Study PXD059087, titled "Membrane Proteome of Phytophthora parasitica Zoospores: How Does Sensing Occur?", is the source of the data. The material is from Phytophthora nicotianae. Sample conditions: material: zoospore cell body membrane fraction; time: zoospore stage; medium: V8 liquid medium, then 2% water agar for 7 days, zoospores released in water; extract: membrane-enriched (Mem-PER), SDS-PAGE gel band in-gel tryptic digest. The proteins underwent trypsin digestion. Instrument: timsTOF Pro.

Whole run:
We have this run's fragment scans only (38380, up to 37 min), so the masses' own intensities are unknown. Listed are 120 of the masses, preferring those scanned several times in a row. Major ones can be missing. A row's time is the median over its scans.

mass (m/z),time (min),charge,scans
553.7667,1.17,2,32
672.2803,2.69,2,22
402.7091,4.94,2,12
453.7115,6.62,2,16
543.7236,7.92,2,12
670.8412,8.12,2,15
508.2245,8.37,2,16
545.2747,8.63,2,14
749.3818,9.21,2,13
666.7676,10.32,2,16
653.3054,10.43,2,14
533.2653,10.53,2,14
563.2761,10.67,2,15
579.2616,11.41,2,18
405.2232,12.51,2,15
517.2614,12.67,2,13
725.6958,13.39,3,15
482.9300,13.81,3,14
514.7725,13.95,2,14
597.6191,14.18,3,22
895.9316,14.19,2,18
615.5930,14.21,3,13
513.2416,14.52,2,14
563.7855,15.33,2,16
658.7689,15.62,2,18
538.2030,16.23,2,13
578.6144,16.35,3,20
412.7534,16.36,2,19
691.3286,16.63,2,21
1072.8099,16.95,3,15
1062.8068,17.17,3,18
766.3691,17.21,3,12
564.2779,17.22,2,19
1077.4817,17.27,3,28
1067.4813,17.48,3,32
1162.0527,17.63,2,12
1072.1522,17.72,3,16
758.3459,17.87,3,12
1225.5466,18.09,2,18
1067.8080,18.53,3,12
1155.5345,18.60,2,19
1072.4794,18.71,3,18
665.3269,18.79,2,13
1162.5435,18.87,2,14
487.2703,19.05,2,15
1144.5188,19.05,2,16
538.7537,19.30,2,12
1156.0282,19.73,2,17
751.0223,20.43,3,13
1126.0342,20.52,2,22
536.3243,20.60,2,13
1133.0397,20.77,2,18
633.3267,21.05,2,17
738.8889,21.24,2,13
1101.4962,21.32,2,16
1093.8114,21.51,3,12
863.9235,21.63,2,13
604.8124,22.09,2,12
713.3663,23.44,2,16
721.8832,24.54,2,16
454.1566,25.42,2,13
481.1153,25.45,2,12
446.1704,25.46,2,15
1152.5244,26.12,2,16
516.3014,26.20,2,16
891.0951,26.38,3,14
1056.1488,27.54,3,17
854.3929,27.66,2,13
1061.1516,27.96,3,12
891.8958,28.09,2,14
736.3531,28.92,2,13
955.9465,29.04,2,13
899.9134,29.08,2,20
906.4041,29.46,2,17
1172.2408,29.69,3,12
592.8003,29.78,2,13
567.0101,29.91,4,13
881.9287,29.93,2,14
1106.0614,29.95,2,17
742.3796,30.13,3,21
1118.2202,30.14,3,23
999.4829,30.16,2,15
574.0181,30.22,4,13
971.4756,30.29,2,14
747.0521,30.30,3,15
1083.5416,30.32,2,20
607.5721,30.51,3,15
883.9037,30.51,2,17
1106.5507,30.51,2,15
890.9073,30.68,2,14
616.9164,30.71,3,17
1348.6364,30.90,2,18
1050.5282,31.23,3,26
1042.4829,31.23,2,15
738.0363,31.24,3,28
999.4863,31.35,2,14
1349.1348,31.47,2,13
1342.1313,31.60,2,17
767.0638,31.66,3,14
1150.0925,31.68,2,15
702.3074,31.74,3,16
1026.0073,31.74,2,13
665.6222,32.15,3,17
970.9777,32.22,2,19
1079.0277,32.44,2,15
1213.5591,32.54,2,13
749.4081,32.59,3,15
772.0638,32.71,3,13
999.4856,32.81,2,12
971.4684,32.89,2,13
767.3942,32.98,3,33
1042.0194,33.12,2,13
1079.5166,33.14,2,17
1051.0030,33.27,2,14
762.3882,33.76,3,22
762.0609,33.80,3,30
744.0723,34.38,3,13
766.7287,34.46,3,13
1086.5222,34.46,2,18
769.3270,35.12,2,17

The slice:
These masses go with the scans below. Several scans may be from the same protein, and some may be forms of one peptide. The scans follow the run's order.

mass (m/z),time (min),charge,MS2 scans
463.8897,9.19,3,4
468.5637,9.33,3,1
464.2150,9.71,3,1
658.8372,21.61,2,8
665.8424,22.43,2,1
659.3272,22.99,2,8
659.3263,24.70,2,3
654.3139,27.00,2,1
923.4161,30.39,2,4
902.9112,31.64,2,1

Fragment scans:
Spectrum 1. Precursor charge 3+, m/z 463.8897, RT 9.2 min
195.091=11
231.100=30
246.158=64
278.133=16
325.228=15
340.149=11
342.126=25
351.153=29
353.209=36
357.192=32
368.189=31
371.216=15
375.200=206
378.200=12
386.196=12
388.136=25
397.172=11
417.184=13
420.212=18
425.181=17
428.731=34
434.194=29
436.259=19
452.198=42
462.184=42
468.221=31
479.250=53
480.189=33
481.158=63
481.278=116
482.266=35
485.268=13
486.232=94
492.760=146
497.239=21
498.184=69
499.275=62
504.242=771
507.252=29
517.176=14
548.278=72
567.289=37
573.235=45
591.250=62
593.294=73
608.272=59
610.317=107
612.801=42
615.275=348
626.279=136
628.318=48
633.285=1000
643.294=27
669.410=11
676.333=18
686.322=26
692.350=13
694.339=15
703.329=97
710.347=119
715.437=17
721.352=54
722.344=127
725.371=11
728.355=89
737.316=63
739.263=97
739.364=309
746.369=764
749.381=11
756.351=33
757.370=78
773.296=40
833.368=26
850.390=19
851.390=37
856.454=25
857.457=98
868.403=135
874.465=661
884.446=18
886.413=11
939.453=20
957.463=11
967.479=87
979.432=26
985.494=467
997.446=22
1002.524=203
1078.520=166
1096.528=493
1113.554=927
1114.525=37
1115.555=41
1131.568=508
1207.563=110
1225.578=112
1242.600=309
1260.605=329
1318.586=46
Proposed sequence: EEEQKLEEEAR [secure, 99%]
Fragment annotation:
231.100,a(2)
246.158,y(2)
357.192,y(3)-H2O
375.200,y(3)
388.136,b(3)
428.731,y(7)-H2O 2+
486.232,y(4)-H2O
492.760,y(8)-H2O 2+
498.184,b(4)-H2O
504.242,y(4)
608.272,b(10) 2+
615.275,y(5)-H2O
626.279,b(5)-H2O
633.285,y(5)
728.355,y(6)-H2O
739.364,b(6)-H2O
746.369,y(6)
757.370,b(6)
856.454,y(7)-H2O
868.403,b(7)-H2O
874.465,y(7)
886.413,b(7)
985.494,y(8)-NH3
997.446,b(8)-H2O
1002.524,y(8)
1113.554,y(9)-H2O
1131.568,y(9)
1242.600,y(10)-H2O
1260.605,y(10)

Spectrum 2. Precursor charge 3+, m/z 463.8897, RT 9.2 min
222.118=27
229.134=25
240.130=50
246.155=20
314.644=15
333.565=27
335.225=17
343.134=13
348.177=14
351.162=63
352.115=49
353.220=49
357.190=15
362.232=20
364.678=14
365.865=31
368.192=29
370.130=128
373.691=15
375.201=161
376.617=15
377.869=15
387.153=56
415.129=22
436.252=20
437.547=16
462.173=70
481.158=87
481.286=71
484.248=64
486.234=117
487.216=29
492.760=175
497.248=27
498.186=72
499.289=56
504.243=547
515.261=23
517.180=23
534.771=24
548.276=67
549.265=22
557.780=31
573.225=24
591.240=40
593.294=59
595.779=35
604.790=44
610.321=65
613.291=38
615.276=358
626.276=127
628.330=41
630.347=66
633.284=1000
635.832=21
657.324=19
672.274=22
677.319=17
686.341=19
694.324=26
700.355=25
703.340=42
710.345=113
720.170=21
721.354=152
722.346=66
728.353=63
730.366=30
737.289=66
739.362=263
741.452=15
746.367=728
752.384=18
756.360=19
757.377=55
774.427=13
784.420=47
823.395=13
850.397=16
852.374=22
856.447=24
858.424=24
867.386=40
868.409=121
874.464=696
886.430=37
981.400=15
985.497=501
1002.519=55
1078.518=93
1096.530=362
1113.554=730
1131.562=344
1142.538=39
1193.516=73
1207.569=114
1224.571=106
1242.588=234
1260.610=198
Same precursor as scan 1 and at about the same time. Shared peaks include scan 1's y(3), y(4), y(5), y(6), y(7), y(8), y(9) and y(10).
Proposed sequence: EEEQKLEEEAR [secure, 99%]
Fragment annotation:
229.134,y(2)-NH3
246.155,y(2)
357.190,y(3)-H2O
364.678,y(6)-H2O 2+
370.130,b(3)-H2O
373.691,y(6) 2+
375.201,y(3)
387.153,internal EEQ
486.234,y(4)-H2O
487.216,y(4)-NH3
492.760,y(8)-H2O 2+
498.186,b(4)-H2O
499.289,internal EQKL
504.243,y(4)
557.780,y(9)-NH3 2+
615.276,y(5)-H2O
626.276,b(5)-H2O
633.284,y(5)
728.353,y(6)-H2O
739.362,b(6)-H2O
746.367,y(6)
757.377,b(6)
856.447,y(7)-H2O
858.424,a(7)
868.409,b(7)-H2O
874.464,y(7)
886.430,b(7)
985.497,y(8)-NH3
1002.519,y(8)
1113.554,y(9)-H2O
1131.562,y(9)
1242.588,y(10)-H2O
1260.610,y(10)

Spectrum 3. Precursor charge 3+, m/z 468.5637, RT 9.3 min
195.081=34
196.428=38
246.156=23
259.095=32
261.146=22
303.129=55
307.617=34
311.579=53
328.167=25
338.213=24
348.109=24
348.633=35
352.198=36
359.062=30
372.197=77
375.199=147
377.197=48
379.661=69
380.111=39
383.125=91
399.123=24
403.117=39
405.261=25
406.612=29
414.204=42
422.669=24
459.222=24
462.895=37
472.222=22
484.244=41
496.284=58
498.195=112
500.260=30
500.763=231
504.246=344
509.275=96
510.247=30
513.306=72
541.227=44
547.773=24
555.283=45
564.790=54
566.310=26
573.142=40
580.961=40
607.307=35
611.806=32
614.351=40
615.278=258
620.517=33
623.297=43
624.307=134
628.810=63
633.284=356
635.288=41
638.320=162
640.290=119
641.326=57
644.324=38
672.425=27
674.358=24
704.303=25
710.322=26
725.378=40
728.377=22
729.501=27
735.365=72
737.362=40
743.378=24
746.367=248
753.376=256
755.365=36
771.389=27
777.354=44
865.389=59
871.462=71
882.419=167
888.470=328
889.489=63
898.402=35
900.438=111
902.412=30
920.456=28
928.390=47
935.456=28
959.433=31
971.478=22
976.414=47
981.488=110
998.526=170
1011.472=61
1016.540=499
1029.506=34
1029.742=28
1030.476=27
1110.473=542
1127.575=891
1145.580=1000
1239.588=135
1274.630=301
Against scan 1, the neutral mass is about 14.02 Da heavier. Recurring here: that scan's y(2), y(3), y(4), y(5) and y(6). Moved by the same mass, divided by the ion's charge: scan 1's b(6) to 771.389, b(7) to 900.438, b(10) 2+ to 615.278, y(7) to 888.470, y(8) to 1016.540.
Proposed sequence: EEEQK(me)LEEEAR [probable, 90%]
Fragment annotation:
246.156,y(2)
259.095,b(2)
375.199,y(3)
377.197,b(6)-H2O 2+
500.260,y(8)-NH3 2+
504.246,y(4)
513.306,internal EQK(me)L
615.278,b(10) 2+
628.810,y(10)-H2O 2+
633.284,y(5)
640.290,b(5)-H2O
746.367,y(6)
753.376,b(6)-H2O
771.389,b(6)
871.462,y(7)-NH3
882.419,b(7)-H2O
888.470,y(7)
900.438,b(7)
998.526,y(8)-H2O
1011.472,b(8)-H2O
1016.540,y(8)
1127.575,y(9)-H2O
1145.580,y(9)
1274.630,y(10)

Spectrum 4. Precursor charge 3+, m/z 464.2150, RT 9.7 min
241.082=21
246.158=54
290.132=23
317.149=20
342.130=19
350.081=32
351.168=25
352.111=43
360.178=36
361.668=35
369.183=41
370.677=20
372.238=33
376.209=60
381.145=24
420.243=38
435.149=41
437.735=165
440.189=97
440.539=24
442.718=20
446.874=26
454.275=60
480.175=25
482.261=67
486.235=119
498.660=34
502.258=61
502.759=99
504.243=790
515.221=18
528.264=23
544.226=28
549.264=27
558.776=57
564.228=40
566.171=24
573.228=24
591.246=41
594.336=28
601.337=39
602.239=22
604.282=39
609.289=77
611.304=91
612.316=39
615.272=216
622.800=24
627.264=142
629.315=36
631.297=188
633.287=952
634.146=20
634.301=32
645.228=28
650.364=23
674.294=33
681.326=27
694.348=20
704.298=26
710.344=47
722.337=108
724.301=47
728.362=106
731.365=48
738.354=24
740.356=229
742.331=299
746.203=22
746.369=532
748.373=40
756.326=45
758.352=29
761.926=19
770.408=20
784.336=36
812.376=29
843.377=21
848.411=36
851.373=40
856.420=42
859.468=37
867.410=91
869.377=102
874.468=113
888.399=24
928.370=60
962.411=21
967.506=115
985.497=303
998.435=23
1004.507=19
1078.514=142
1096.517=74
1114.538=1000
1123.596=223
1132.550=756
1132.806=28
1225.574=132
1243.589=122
Against scan 1, this peptide measures about 0.98 Da heavier. Shared peaks include that scan's y(2), y(4), y(5), y(6) and y(7). Moved by the same mass: scan 1's b(6) to 758.352, y(9) to 1132.550.
Proposed sequence: EEEQ(deam)KLEEEAR [secure, 99%]
Fragment annotation:
241.082,b(2)-H2O
246.158,y(2)
317.149,y(5) 2+
370.677,b(6)-H2O 2+
437.735,y(7) 2+
486.235,y(4)-H2O
502.258,y(8) 2+
504.243,y(4)
615.272,y(5)-H2O
627.264,b(5)-H2O
631.297,y(10) 2+
633.287,y(5)
728.362,y(6)-H2O
740.356,b(6)-H2O
746.369,y(6)
758.352,b(6)
869.377,b(7)-H2O
874.468,y(7)
985.497,y(8)-H2O
998.435,b(8)-H2O
1114.538,y(9)-H2O
1132.550,y(9)
1243.589,y(10)-H2O

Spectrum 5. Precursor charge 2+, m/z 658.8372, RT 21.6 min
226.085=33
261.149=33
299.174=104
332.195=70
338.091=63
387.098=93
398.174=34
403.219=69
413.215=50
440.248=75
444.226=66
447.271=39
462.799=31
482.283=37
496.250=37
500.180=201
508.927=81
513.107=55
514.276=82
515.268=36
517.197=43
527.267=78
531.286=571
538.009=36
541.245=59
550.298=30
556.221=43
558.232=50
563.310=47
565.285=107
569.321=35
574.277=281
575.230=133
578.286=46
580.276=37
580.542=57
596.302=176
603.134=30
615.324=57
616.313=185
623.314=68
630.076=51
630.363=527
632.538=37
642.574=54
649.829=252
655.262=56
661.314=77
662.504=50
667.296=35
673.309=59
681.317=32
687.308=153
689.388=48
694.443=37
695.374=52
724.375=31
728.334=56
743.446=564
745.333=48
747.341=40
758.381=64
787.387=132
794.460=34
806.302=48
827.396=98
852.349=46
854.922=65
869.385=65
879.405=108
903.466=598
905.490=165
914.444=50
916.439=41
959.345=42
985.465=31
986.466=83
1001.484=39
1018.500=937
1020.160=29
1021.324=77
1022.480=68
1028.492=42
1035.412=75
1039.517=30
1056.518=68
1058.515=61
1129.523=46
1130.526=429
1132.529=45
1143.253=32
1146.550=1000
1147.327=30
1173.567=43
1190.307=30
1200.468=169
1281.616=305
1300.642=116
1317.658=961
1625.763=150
Proposed sequence: GLQDC(cam)IVQAANK [secure, 99%]
Fragment annotation:
299.174,b(3)
332.195,y(3)
531.286,y(5)
556.221,b(5)-H2O
630.363,y(6)
649.829,precursor-H2O 2+
687.308,b(6)
743.446,y(7)
903.466,y(8)
914.444,b(8)
985.465,b(9)
1001.484,y(9)-NH3
1018.500,y(9)
1056.518,b(10)
1129.523,y(10)-NH3
1146.550,y(10)

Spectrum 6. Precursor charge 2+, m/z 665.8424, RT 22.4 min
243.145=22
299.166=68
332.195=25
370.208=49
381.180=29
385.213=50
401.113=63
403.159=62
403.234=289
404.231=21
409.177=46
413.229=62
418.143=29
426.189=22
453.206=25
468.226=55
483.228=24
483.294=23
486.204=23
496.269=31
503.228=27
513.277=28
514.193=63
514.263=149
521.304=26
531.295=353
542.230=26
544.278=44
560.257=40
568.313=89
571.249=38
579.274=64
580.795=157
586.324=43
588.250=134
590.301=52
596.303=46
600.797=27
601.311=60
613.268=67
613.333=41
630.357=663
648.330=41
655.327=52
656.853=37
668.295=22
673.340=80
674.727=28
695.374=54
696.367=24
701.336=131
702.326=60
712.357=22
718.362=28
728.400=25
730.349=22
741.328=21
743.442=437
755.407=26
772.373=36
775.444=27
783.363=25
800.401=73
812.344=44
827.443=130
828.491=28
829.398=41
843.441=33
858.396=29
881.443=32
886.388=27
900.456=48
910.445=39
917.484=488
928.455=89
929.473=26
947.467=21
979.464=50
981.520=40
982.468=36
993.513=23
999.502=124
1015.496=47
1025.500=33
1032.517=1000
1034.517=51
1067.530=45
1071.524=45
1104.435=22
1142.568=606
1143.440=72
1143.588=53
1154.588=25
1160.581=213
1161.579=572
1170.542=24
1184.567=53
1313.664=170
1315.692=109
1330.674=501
Relative to scan 5, this peptide measures about 14.01 Da heavier. The peaks in common include that scan's b(3), y(3), y(5), y(6) and y(7). Moved by the same mass: that scan's b(8) to 928.455, y(8) to 917.484, y(9) to 1032.517, y(10) to 1160.581.
Proposed sequence: GLQDC(pam)IVQAANK [probable, 90%]
Fragment annotation:
243.145,y(2)-H2O
299.166,b(3)
332.195,y(3)
370.208,internal VQAA
403.234,y(4)
418.143,internal QDC(pam)
514.263,y(5)-NH3
531.295,y(5)
560.257,a(5)
580.795,y(10) 2+
588.250,b(5)
613.333,y(6)-NH3
630.357,y(6)
656.853,precursor-H2O 2+
673.340,a(6)
701.336,b(6)
743.442,y(7)
783.363,b(7)-NH3
800.401,b(7)
900.456,y(8)-NH3
910.445,b(8)-H2O
917.484,y(8)
928.455,b(8)
982.468,b(9)-NH3
999.502,b(9)
1015.496,y(9)-NH3
1032.517,y(9)
1142.568,y(10)-H2O
1160.581,y(10)
1184.567,b(11)

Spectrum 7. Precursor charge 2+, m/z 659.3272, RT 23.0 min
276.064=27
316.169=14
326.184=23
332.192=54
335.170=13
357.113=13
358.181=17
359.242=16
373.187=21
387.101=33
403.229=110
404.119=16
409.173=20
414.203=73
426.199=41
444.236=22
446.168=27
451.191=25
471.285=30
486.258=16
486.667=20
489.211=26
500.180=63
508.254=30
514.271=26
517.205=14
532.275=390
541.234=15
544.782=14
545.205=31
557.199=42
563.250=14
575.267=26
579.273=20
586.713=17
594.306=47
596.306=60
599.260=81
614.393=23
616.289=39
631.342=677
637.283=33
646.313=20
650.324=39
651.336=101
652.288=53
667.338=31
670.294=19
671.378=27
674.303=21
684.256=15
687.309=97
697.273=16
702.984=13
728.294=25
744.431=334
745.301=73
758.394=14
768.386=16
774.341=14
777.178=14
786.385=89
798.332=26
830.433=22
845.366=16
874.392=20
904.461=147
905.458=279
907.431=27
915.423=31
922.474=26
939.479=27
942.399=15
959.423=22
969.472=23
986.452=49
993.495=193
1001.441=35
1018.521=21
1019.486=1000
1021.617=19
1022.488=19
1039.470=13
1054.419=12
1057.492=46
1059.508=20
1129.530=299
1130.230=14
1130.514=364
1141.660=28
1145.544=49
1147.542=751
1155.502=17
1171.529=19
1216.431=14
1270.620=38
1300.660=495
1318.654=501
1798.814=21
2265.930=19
Compared with scan 5, the neutral mass is about 0.98 Da heavier. Recurring here: scan 5's b(6) and y(3). Shifted by that mass: scan 5's b(8) to 915.423, b(9) to 986.452, b(10) to 1057.492, y(5) to 532.275, y(6) to 631.342.
Proposed sequence: GLQDC(cam)IVQ(deam)AANK [secure, 99%]
Fragment annotation:
276.064,internal DC(cam)
316.169,y(6) 2+
332.192,y(3)
403.229,y(4)
414.203,b(4)
517.205,internal LQDC(cam)
532.275,y(5)
557.199,b(5)-NH3
631.342,y(6)
650.324,precursor-H2O 2+
670.294,b(6)-NH3
687.309,b(6)
744.431,y(7)
768.386,b(7)-H2O
786.385,b(7)
904.461,y(8)
915.423,b(8)
986.452,b(9)
1019.486,y(9)
1039.470,b(10)-H2O
1057.492,b(10)
1129.530,y(10)-H2O
1130.514,y(10)-NH3
1147.542,y(10)
1171.529,b(11)

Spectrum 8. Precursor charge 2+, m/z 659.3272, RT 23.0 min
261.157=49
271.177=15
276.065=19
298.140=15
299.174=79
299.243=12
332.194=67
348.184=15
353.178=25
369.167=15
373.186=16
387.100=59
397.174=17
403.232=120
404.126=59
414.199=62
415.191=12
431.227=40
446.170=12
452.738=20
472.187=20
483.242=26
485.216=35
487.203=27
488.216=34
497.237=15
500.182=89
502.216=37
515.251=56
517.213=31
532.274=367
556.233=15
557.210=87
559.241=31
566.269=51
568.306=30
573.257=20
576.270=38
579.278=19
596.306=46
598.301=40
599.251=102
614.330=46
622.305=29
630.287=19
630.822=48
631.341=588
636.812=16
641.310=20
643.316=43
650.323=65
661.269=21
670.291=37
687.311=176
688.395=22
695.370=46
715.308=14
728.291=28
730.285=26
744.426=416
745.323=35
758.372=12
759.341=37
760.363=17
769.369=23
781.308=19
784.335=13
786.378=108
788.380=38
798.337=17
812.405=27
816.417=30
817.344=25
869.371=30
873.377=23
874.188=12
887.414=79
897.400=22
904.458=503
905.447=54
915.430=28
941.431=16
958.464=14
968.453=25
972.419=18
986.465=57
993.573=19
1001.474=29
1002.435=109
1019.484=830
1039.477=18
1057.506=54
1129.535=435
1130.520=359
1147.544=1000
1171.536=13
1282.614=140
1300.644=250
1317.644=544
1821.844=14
The same precursor as scan 7 and at about the same time. The peaks in common include that scan's y(3), y(4), y(5), y(6), y(7), y(8), y(9) and y(10).
Proposed sequence: GLQDC(cam)IVQ(deam)AANK [secure, 99%]
Fragment annotation:
261.157,y(2)
271.177,a(3)
276.065,internal DC(cam)
299.174,b(3)
332.194,y(3)
397.174,b(4)-NH3
403.232,y(4)
404.126,internal QDC(cam)
414.199,b(4)
452.738,y(8) 2+
488.216,internal DC(cam)IV
515.251,y(5)-NH3
532.274,y(5)
557.210,b(5)-NH3
622.305,y(11)-NH3 2+
630.822,y(11) 2+
631.341,y(6)
650.323,precursor-H2O 2+
670.291,b(6)-NH3
687.311,b(6)
744.426,y(7)
769.369,b(7)-NH3
786.378,b(7)
904.458,y(8)
915.430,b(8)
958.464,a(9)
968.453,b(9)-H2O
986.465,b(9)
1001.474,y(9)-H2O
1019.484,y(9)
1039.477,b(10)-H2O
1057.506,b(10)
1129.535,y(10)-H2O
1130.520,y(10)-NH3
1147.544,y(10)
1171.536,b(11)
1317.644,precursor

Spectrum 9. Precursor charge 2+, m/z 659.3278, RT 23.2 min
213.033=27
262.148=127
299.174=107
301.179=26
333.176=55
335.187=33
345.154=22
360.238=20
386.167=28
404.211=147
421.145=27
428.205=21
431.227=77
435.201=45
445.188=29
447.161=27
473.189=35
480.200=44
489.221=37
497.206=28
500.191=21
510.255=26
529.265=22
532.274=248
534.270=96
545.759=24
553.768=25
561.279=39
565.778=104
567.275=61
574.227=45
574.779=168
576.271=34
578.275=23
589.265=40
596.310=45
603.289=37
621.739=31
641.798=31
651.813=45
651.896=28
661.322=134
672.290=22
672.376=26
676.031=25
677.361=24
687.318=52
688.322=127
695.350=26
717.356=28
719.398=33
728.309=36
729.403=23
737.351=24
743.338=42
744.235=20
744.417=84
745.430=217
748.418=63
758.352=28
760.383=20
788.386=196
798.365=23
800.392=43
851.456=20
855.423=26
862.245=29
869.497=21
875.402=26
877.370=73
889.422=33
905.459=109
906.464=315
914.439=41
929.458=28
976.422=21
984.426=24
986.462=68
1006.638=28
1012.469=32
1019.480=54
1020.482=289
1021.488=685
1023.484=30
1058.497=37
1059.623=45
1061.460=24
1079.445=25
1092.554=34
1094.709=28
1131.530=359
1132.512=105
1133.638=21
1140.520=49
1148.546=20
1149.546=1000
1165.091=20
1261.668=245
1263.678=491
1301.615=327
Proposed sequence: unidentified

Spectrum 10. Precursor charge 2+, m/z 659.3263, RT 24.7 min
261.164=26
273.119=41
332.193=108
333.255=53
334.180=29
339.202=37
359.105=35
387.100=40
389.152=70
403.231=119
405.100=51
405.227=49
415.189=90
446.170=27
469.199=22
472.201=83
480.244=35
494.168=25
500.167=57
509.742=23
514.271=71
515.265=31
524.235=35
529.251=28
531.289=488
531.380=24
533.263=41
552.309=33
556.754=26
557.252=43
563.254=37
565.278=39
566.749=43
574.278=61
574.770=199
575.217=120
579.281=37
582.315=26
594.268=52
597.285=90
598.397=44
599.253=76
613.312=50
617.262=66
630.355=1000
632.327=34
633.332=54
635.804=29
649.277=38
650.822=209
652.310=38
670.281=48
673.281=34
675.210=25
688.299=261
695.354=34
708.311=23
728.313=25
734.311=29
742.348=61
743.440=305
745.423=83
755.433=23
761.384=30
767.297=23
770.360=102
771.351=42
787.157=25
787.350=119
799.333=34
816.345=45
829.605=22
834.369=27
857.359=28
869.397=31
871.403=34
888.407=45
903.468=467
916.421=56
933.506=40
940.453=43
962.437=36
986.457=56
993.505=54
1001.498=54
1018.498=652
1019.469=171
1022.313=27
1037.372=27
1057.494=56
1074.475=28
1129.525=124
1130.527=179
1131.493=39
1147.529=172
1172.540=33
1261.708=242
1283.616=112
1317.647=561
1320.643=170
Same precursor as scan 7, but 2 min later. A modification may sit on another residue here, which would move the fragments between the two sites. Recurring here: scan 7's b(9), b(10), y(3), y(4) and y(10).
Proposed sequence: GLQ(deam)DC(cam)IVQAANK [secure, 98%]
Fragment annotation:
332.193,y(3)
389.152,internal DC(cam)I
403.231,y(4)
415.189,b(4)
514.271,y(5)-NH3
531.289,y(5)
565.278,y(10)-H2O 2+
574.278,y(10) 2+
575.217,b(5)
630.355,y(6)
650.822,precursor-NH3 2+
670.281,b(6)-H2O
688.299,b(6)
743.440,y(7)
787.350,b(7)
903.468,y(8)
986.457,b(9)
1018.498,y(9)
1057.494,b(10)
1129.525,y(10)-H2O
1130.527,y(10)-NH3
1147.529,y(10)
1317.647,precursor

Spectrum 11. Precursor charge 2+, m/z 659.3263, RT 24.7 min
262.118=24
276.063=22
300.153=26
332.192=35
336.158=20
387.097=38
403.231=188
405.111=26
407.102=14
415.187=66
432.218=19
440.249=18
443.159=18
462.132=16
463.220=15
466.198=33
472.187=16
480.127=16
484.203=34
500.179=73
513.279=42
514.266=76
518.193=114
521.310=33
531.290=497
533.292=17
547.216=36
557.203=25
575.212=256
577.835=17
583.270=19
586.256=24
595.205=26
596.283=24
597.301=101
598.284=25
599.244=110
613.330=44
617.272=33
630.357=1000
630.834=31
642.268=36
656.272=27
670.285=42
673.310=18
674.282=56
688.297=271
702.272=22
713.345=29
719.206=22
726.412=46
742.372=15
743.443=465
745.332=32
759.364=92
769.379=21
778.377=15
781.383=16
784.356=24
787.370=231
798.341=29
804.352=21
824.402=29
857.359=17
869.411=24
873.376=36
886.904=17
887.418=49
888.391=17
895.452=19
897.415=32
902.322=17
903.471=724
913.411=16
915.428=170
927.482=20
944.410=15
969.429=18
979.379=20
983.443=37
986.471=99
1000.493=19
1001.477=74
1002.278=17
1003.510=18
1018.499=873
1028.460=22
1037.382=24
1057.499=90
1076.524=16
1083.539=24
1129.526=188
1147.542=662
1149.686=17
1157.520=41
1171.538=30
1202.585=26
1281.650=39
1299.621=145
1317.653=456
Same precursor as scan 10 and at about the same time. Recurring here: scan 10's y(3), y(4), y(5), y(6), y(7), y(8), y(9) and y(10).
Proposed sequence: GLQ(deam)DC(cam)IVQAANK [secure, 99%]
Fragment annotation:
276.063,internal DC(cam)
300.153,b(3)
332.192,y(3)
403.231,y(4)
405.111,internal Q(deam)DC(cam)
415.187,b(4)
514.266,y(5)-NH3
518.193,internal LQ(deam)DC(cam)
531.290,y(5)
547.216,a(5)
557.203,b(5)-H2O
575.212,b(5)
613.330,y(6)-NH3
630.357,y(6)
670.285,b(6)-H2O
688.297,b(6)
726.412,y(7)-NH3
743.443,y(7)
787.370,b(7)
897.415,b(8)-H2O
903.471,y(8)
915.428,b(8)
969.429,b(9)-NH3
986.471,b(9)
1000.493,y(9)-H2O
1001.477,y(9)-NH3
1018.499,y(9)
1057.499,b(10)
1129.526,y(10)-H2O
1147.542,y(10)
1171.538,b(11)
1317.653,precursor

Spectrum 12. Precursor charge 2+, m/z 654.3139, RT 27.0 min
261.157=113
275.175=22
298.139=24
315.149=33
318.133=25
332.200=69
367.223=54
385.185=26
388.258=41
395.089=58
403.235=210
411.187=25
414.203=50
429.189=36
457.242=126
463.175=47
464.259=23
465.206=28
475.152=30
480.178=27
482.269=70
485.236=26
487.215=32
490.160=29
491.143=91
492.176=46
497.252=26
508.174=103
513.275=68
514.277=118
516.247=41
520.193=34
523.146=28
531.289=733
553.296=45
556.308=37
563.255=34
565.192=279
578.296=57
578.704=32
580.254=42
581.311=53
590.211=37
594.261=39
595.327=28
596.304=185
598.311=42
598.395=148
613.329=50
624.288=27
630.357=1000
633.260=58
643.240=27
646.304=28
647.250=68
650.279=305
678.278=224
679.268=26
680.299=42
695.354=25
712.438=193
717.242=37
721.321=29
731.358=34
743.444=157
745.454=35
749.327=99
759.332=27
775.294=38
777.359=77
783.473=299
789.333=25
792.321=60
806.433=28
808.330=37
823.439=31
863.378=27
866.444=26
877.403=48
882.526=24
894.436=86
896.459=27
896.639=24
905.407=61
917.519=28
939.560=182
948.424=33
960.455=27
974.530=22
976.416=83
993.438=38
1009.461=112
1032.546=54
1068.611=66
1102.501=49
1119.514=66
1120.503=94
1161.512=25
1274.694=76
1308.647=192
Compared with scan 5, the neutral mass is about 9.05 Da lighter. The peaks in common include scan 5's y(5), y(6) and y(7). Moved by the same mass: that scan's b(8) to 905.407, y(8) to 894.436, y(9) to 1009.461.
Proposed sequence: GLQDC(triox)IVQAANK [probable, 90%]
Fragment annotation:
261.157,y(2)
385.185,internal QAAN
395.089,internal QDC(triox)
403.235,y(4)
414.203,b(4)
508.174,internal LQDC(triox)
531.289,y(5)
565.192,b(5)
613.329,y(6)-NH3
630.357,y(6)
650.279,a(6)
678.278,b(6)
743.444,y(7)
759.332,b(7)-H2O
777.359,b(7)
877.403,y(8)-NH3
894.436,y(8)
905.407,b(8)
1009.461,y(9)
1119.514,y(10)-H2O
1120.503,y(10)-NH3
1161.512,b(11)

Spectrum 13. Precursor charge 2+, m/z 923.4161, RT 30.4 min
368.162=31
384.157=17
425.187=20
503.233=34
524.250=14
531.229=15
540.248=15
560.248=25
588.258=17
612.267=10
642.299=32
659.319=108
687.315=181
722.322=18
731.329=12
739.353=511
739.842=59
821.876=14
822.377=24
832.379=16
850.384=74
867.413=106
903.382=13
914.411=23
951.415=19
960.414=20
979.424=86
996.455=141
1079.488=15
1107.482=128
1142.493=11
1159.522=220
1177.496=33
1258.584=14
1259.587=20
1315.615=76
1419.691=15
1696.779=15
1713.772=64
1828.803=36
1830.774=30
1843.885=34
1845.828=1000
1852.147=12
Proposed sequence: FGYYGVYEQPPHFQN [secure, 99%]
Fragment annotation:
368.162,b(3)
384.157,internal GYY
503.233,a(4)
531.229,b(4)
642.299,y(5)
659.319,a(6)
687.315,b(6)
722.322,y(6)-NH3
731.329,y(12)-NH3 2+
739.353,y(6)
739.842,y(12) 2+
832.379,b(7)-H2O
850.384,b(7)
867.413,y(7)
914.411,precursor-H2O 2+
979.424,b(8)
996.455,y(8)
1079.488,a(9)
1107.482,b(9)
1142.493,y(9)-NH3
1159.522,y(9)
1258.584,y(10)
1259.587,y(10) M+1
1315.615,y(11)
1713.772,b(14)
1845.828,precursor

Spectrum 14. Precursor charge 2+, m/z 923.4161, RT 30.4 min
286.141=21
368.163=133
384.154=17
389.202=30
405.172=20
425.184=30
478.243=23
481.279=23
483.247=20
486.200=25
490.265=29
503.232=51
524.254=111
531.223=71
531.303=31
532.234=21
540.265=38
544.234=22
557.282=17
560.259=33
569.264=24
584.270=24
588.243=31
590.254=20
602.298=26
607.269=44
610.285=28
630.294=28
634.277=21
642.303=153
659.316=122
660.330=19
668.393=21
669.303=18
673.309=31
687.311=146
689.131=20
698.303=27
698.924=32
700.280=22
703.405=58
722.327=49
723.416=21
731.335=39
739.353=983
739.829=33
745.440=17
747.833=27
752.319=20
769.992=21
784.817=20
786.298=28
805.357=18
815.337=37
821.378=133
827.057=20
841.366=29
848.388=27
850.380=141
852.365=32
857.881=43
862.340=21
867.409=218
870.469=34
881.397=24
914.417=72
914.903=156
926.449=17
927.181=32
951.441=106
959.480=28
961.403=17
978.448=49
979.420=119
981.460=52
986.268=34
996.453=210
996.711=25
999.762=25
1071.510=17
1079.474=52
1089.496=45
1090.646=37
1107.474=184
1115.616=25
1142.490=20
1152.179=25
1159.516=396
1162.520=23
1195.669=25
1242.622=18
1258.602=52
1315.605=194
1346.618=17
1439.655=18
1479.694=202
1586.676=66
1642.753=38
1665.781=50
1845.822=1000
The same precursor as scan 13 and at about the same time. The peaks in common include scan 13's y(5), y(6), y(7), y(8), y(9), y(10), y(11) and y(12) 2+.
Proposed sequence: FGYYGVYEQPPHFQN [secure, 99%]
Fragment annotation:
368.163,b(3)
384.154,internal GYY
503.232,a(4)
531.223,b(4)
588.243,b(5)
642.303,y(5)
659.316,a(6)
669.303,b(6)-H2O
687.311,b(6)
722.327,y(6)-NH3
731.335,y(12)-NH3 2+
739.353,y(6)
739.829,y(12) 2+
821.378,y(13) 2+
841.366,y(14)-NH3 2+
848.388,b(14)-H2O 2+
850.380,b(7)
867.409,y(7)
914.417,precursor-H2O 2+
914.903,precursor-NH3 2+
961.403,b(8)-H2O
978.448,y(8)-H2O
979.420,b(8)
996.453,y(8)
1107.474,b(9)
1142.490,y(9)-NH3
1159.516,y(9)
1258.602,y(10)
1315.605,y(11)
1845.822,precursor

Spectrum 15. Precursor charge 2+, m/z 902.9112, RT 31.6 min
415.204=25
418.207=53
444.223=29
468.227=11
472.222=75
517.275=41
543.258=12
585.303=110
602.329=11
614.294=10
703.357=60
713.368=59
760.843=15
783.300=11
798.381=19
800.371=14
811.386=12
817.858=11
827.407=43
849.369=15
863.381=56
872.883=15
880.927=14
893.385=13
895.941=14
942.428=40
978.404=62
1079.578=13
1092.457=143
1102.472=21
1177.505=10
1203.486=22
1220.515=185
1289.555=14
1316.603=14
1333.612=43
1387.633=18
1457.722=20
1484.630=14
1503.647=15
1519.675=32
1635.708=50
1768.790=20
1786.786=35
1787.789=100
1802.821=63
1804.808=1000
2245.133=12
Proposed sequence: AVDWIQNDC(cam)WVQDR [secure, 99%]
Fragment annotation:
418.207,y(3)
444.223,a(4)
472.222,b(4)
517.275,y(4)
543.258,internal DWIQ
585.303,b(5)
703.357,y(5)
713.368,b(6)
817.858,y(12) 2+
827.407,b(7)
863.381,y(6)
942.428,b(8)
978.404,y(7)
1092.457,y(8)
1102.472,b(9)
1203.486,y(9)-NH3
1220.515,y(9)
1333.612,y(10)
1387.633,b(11)
1519.675,y(11)
1804.808,precursor

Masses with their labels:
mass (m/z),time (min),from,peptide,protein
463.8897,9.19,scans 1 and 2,EEEQKLEEEAR,EF-hand domain-containing protein (A0A0W8DWC5)
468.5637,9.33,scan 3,EEEQK(me)LEEEAR,EF-hand domain-containing protein (A0A0W8DWC5)
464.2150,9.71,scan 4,EEEQ(deam)KLEEEAR,EF-hand domain-containing protein (A0A0W8DWC5)
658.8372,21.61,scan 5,GLQDC(cam)IVQAANK,EF-hand domain-containing protein (A0A0W8DWC5)
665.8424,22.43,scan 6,GLQDC(pam)IVQAANK,EF-hand domain-containing protein (A0A0W8DWC5)
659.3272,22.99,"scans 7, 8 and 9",GLQDC(cam)IVQ(deam)AANK,EF-hand domain-containing protein (A0A0W8DWC5)
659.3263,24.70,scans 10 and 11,GLQ(deam)DC(cam)IVQAANK,EF-hand domain-containing protein (A0A0W8DWC5)
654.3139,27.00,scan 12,GLQDC(triox)IVQAANK,EF-hand domain-containing protein (A0A0W8DWC5)
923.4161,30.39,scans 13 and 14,FGYYGVYEQPPHFQN,EF-hand domain-containing protein (A0A0W8DWC5)
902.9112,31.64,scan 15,AVDWIQNDC(cam)WVQDR,EF-hand domain-containing protein (A0A0W8DWC5)

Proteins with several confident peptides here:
- Scans 1, 2, 3, 4, 5, 6, 7, 8, 10, 11, 12, 13, 14 and 15: 4 peptides of EF-hand domain-containing protein (AM587_10015771, A0A0W8DWC5). These scans cover residues 533-543 and 551-591 of its 605 residues.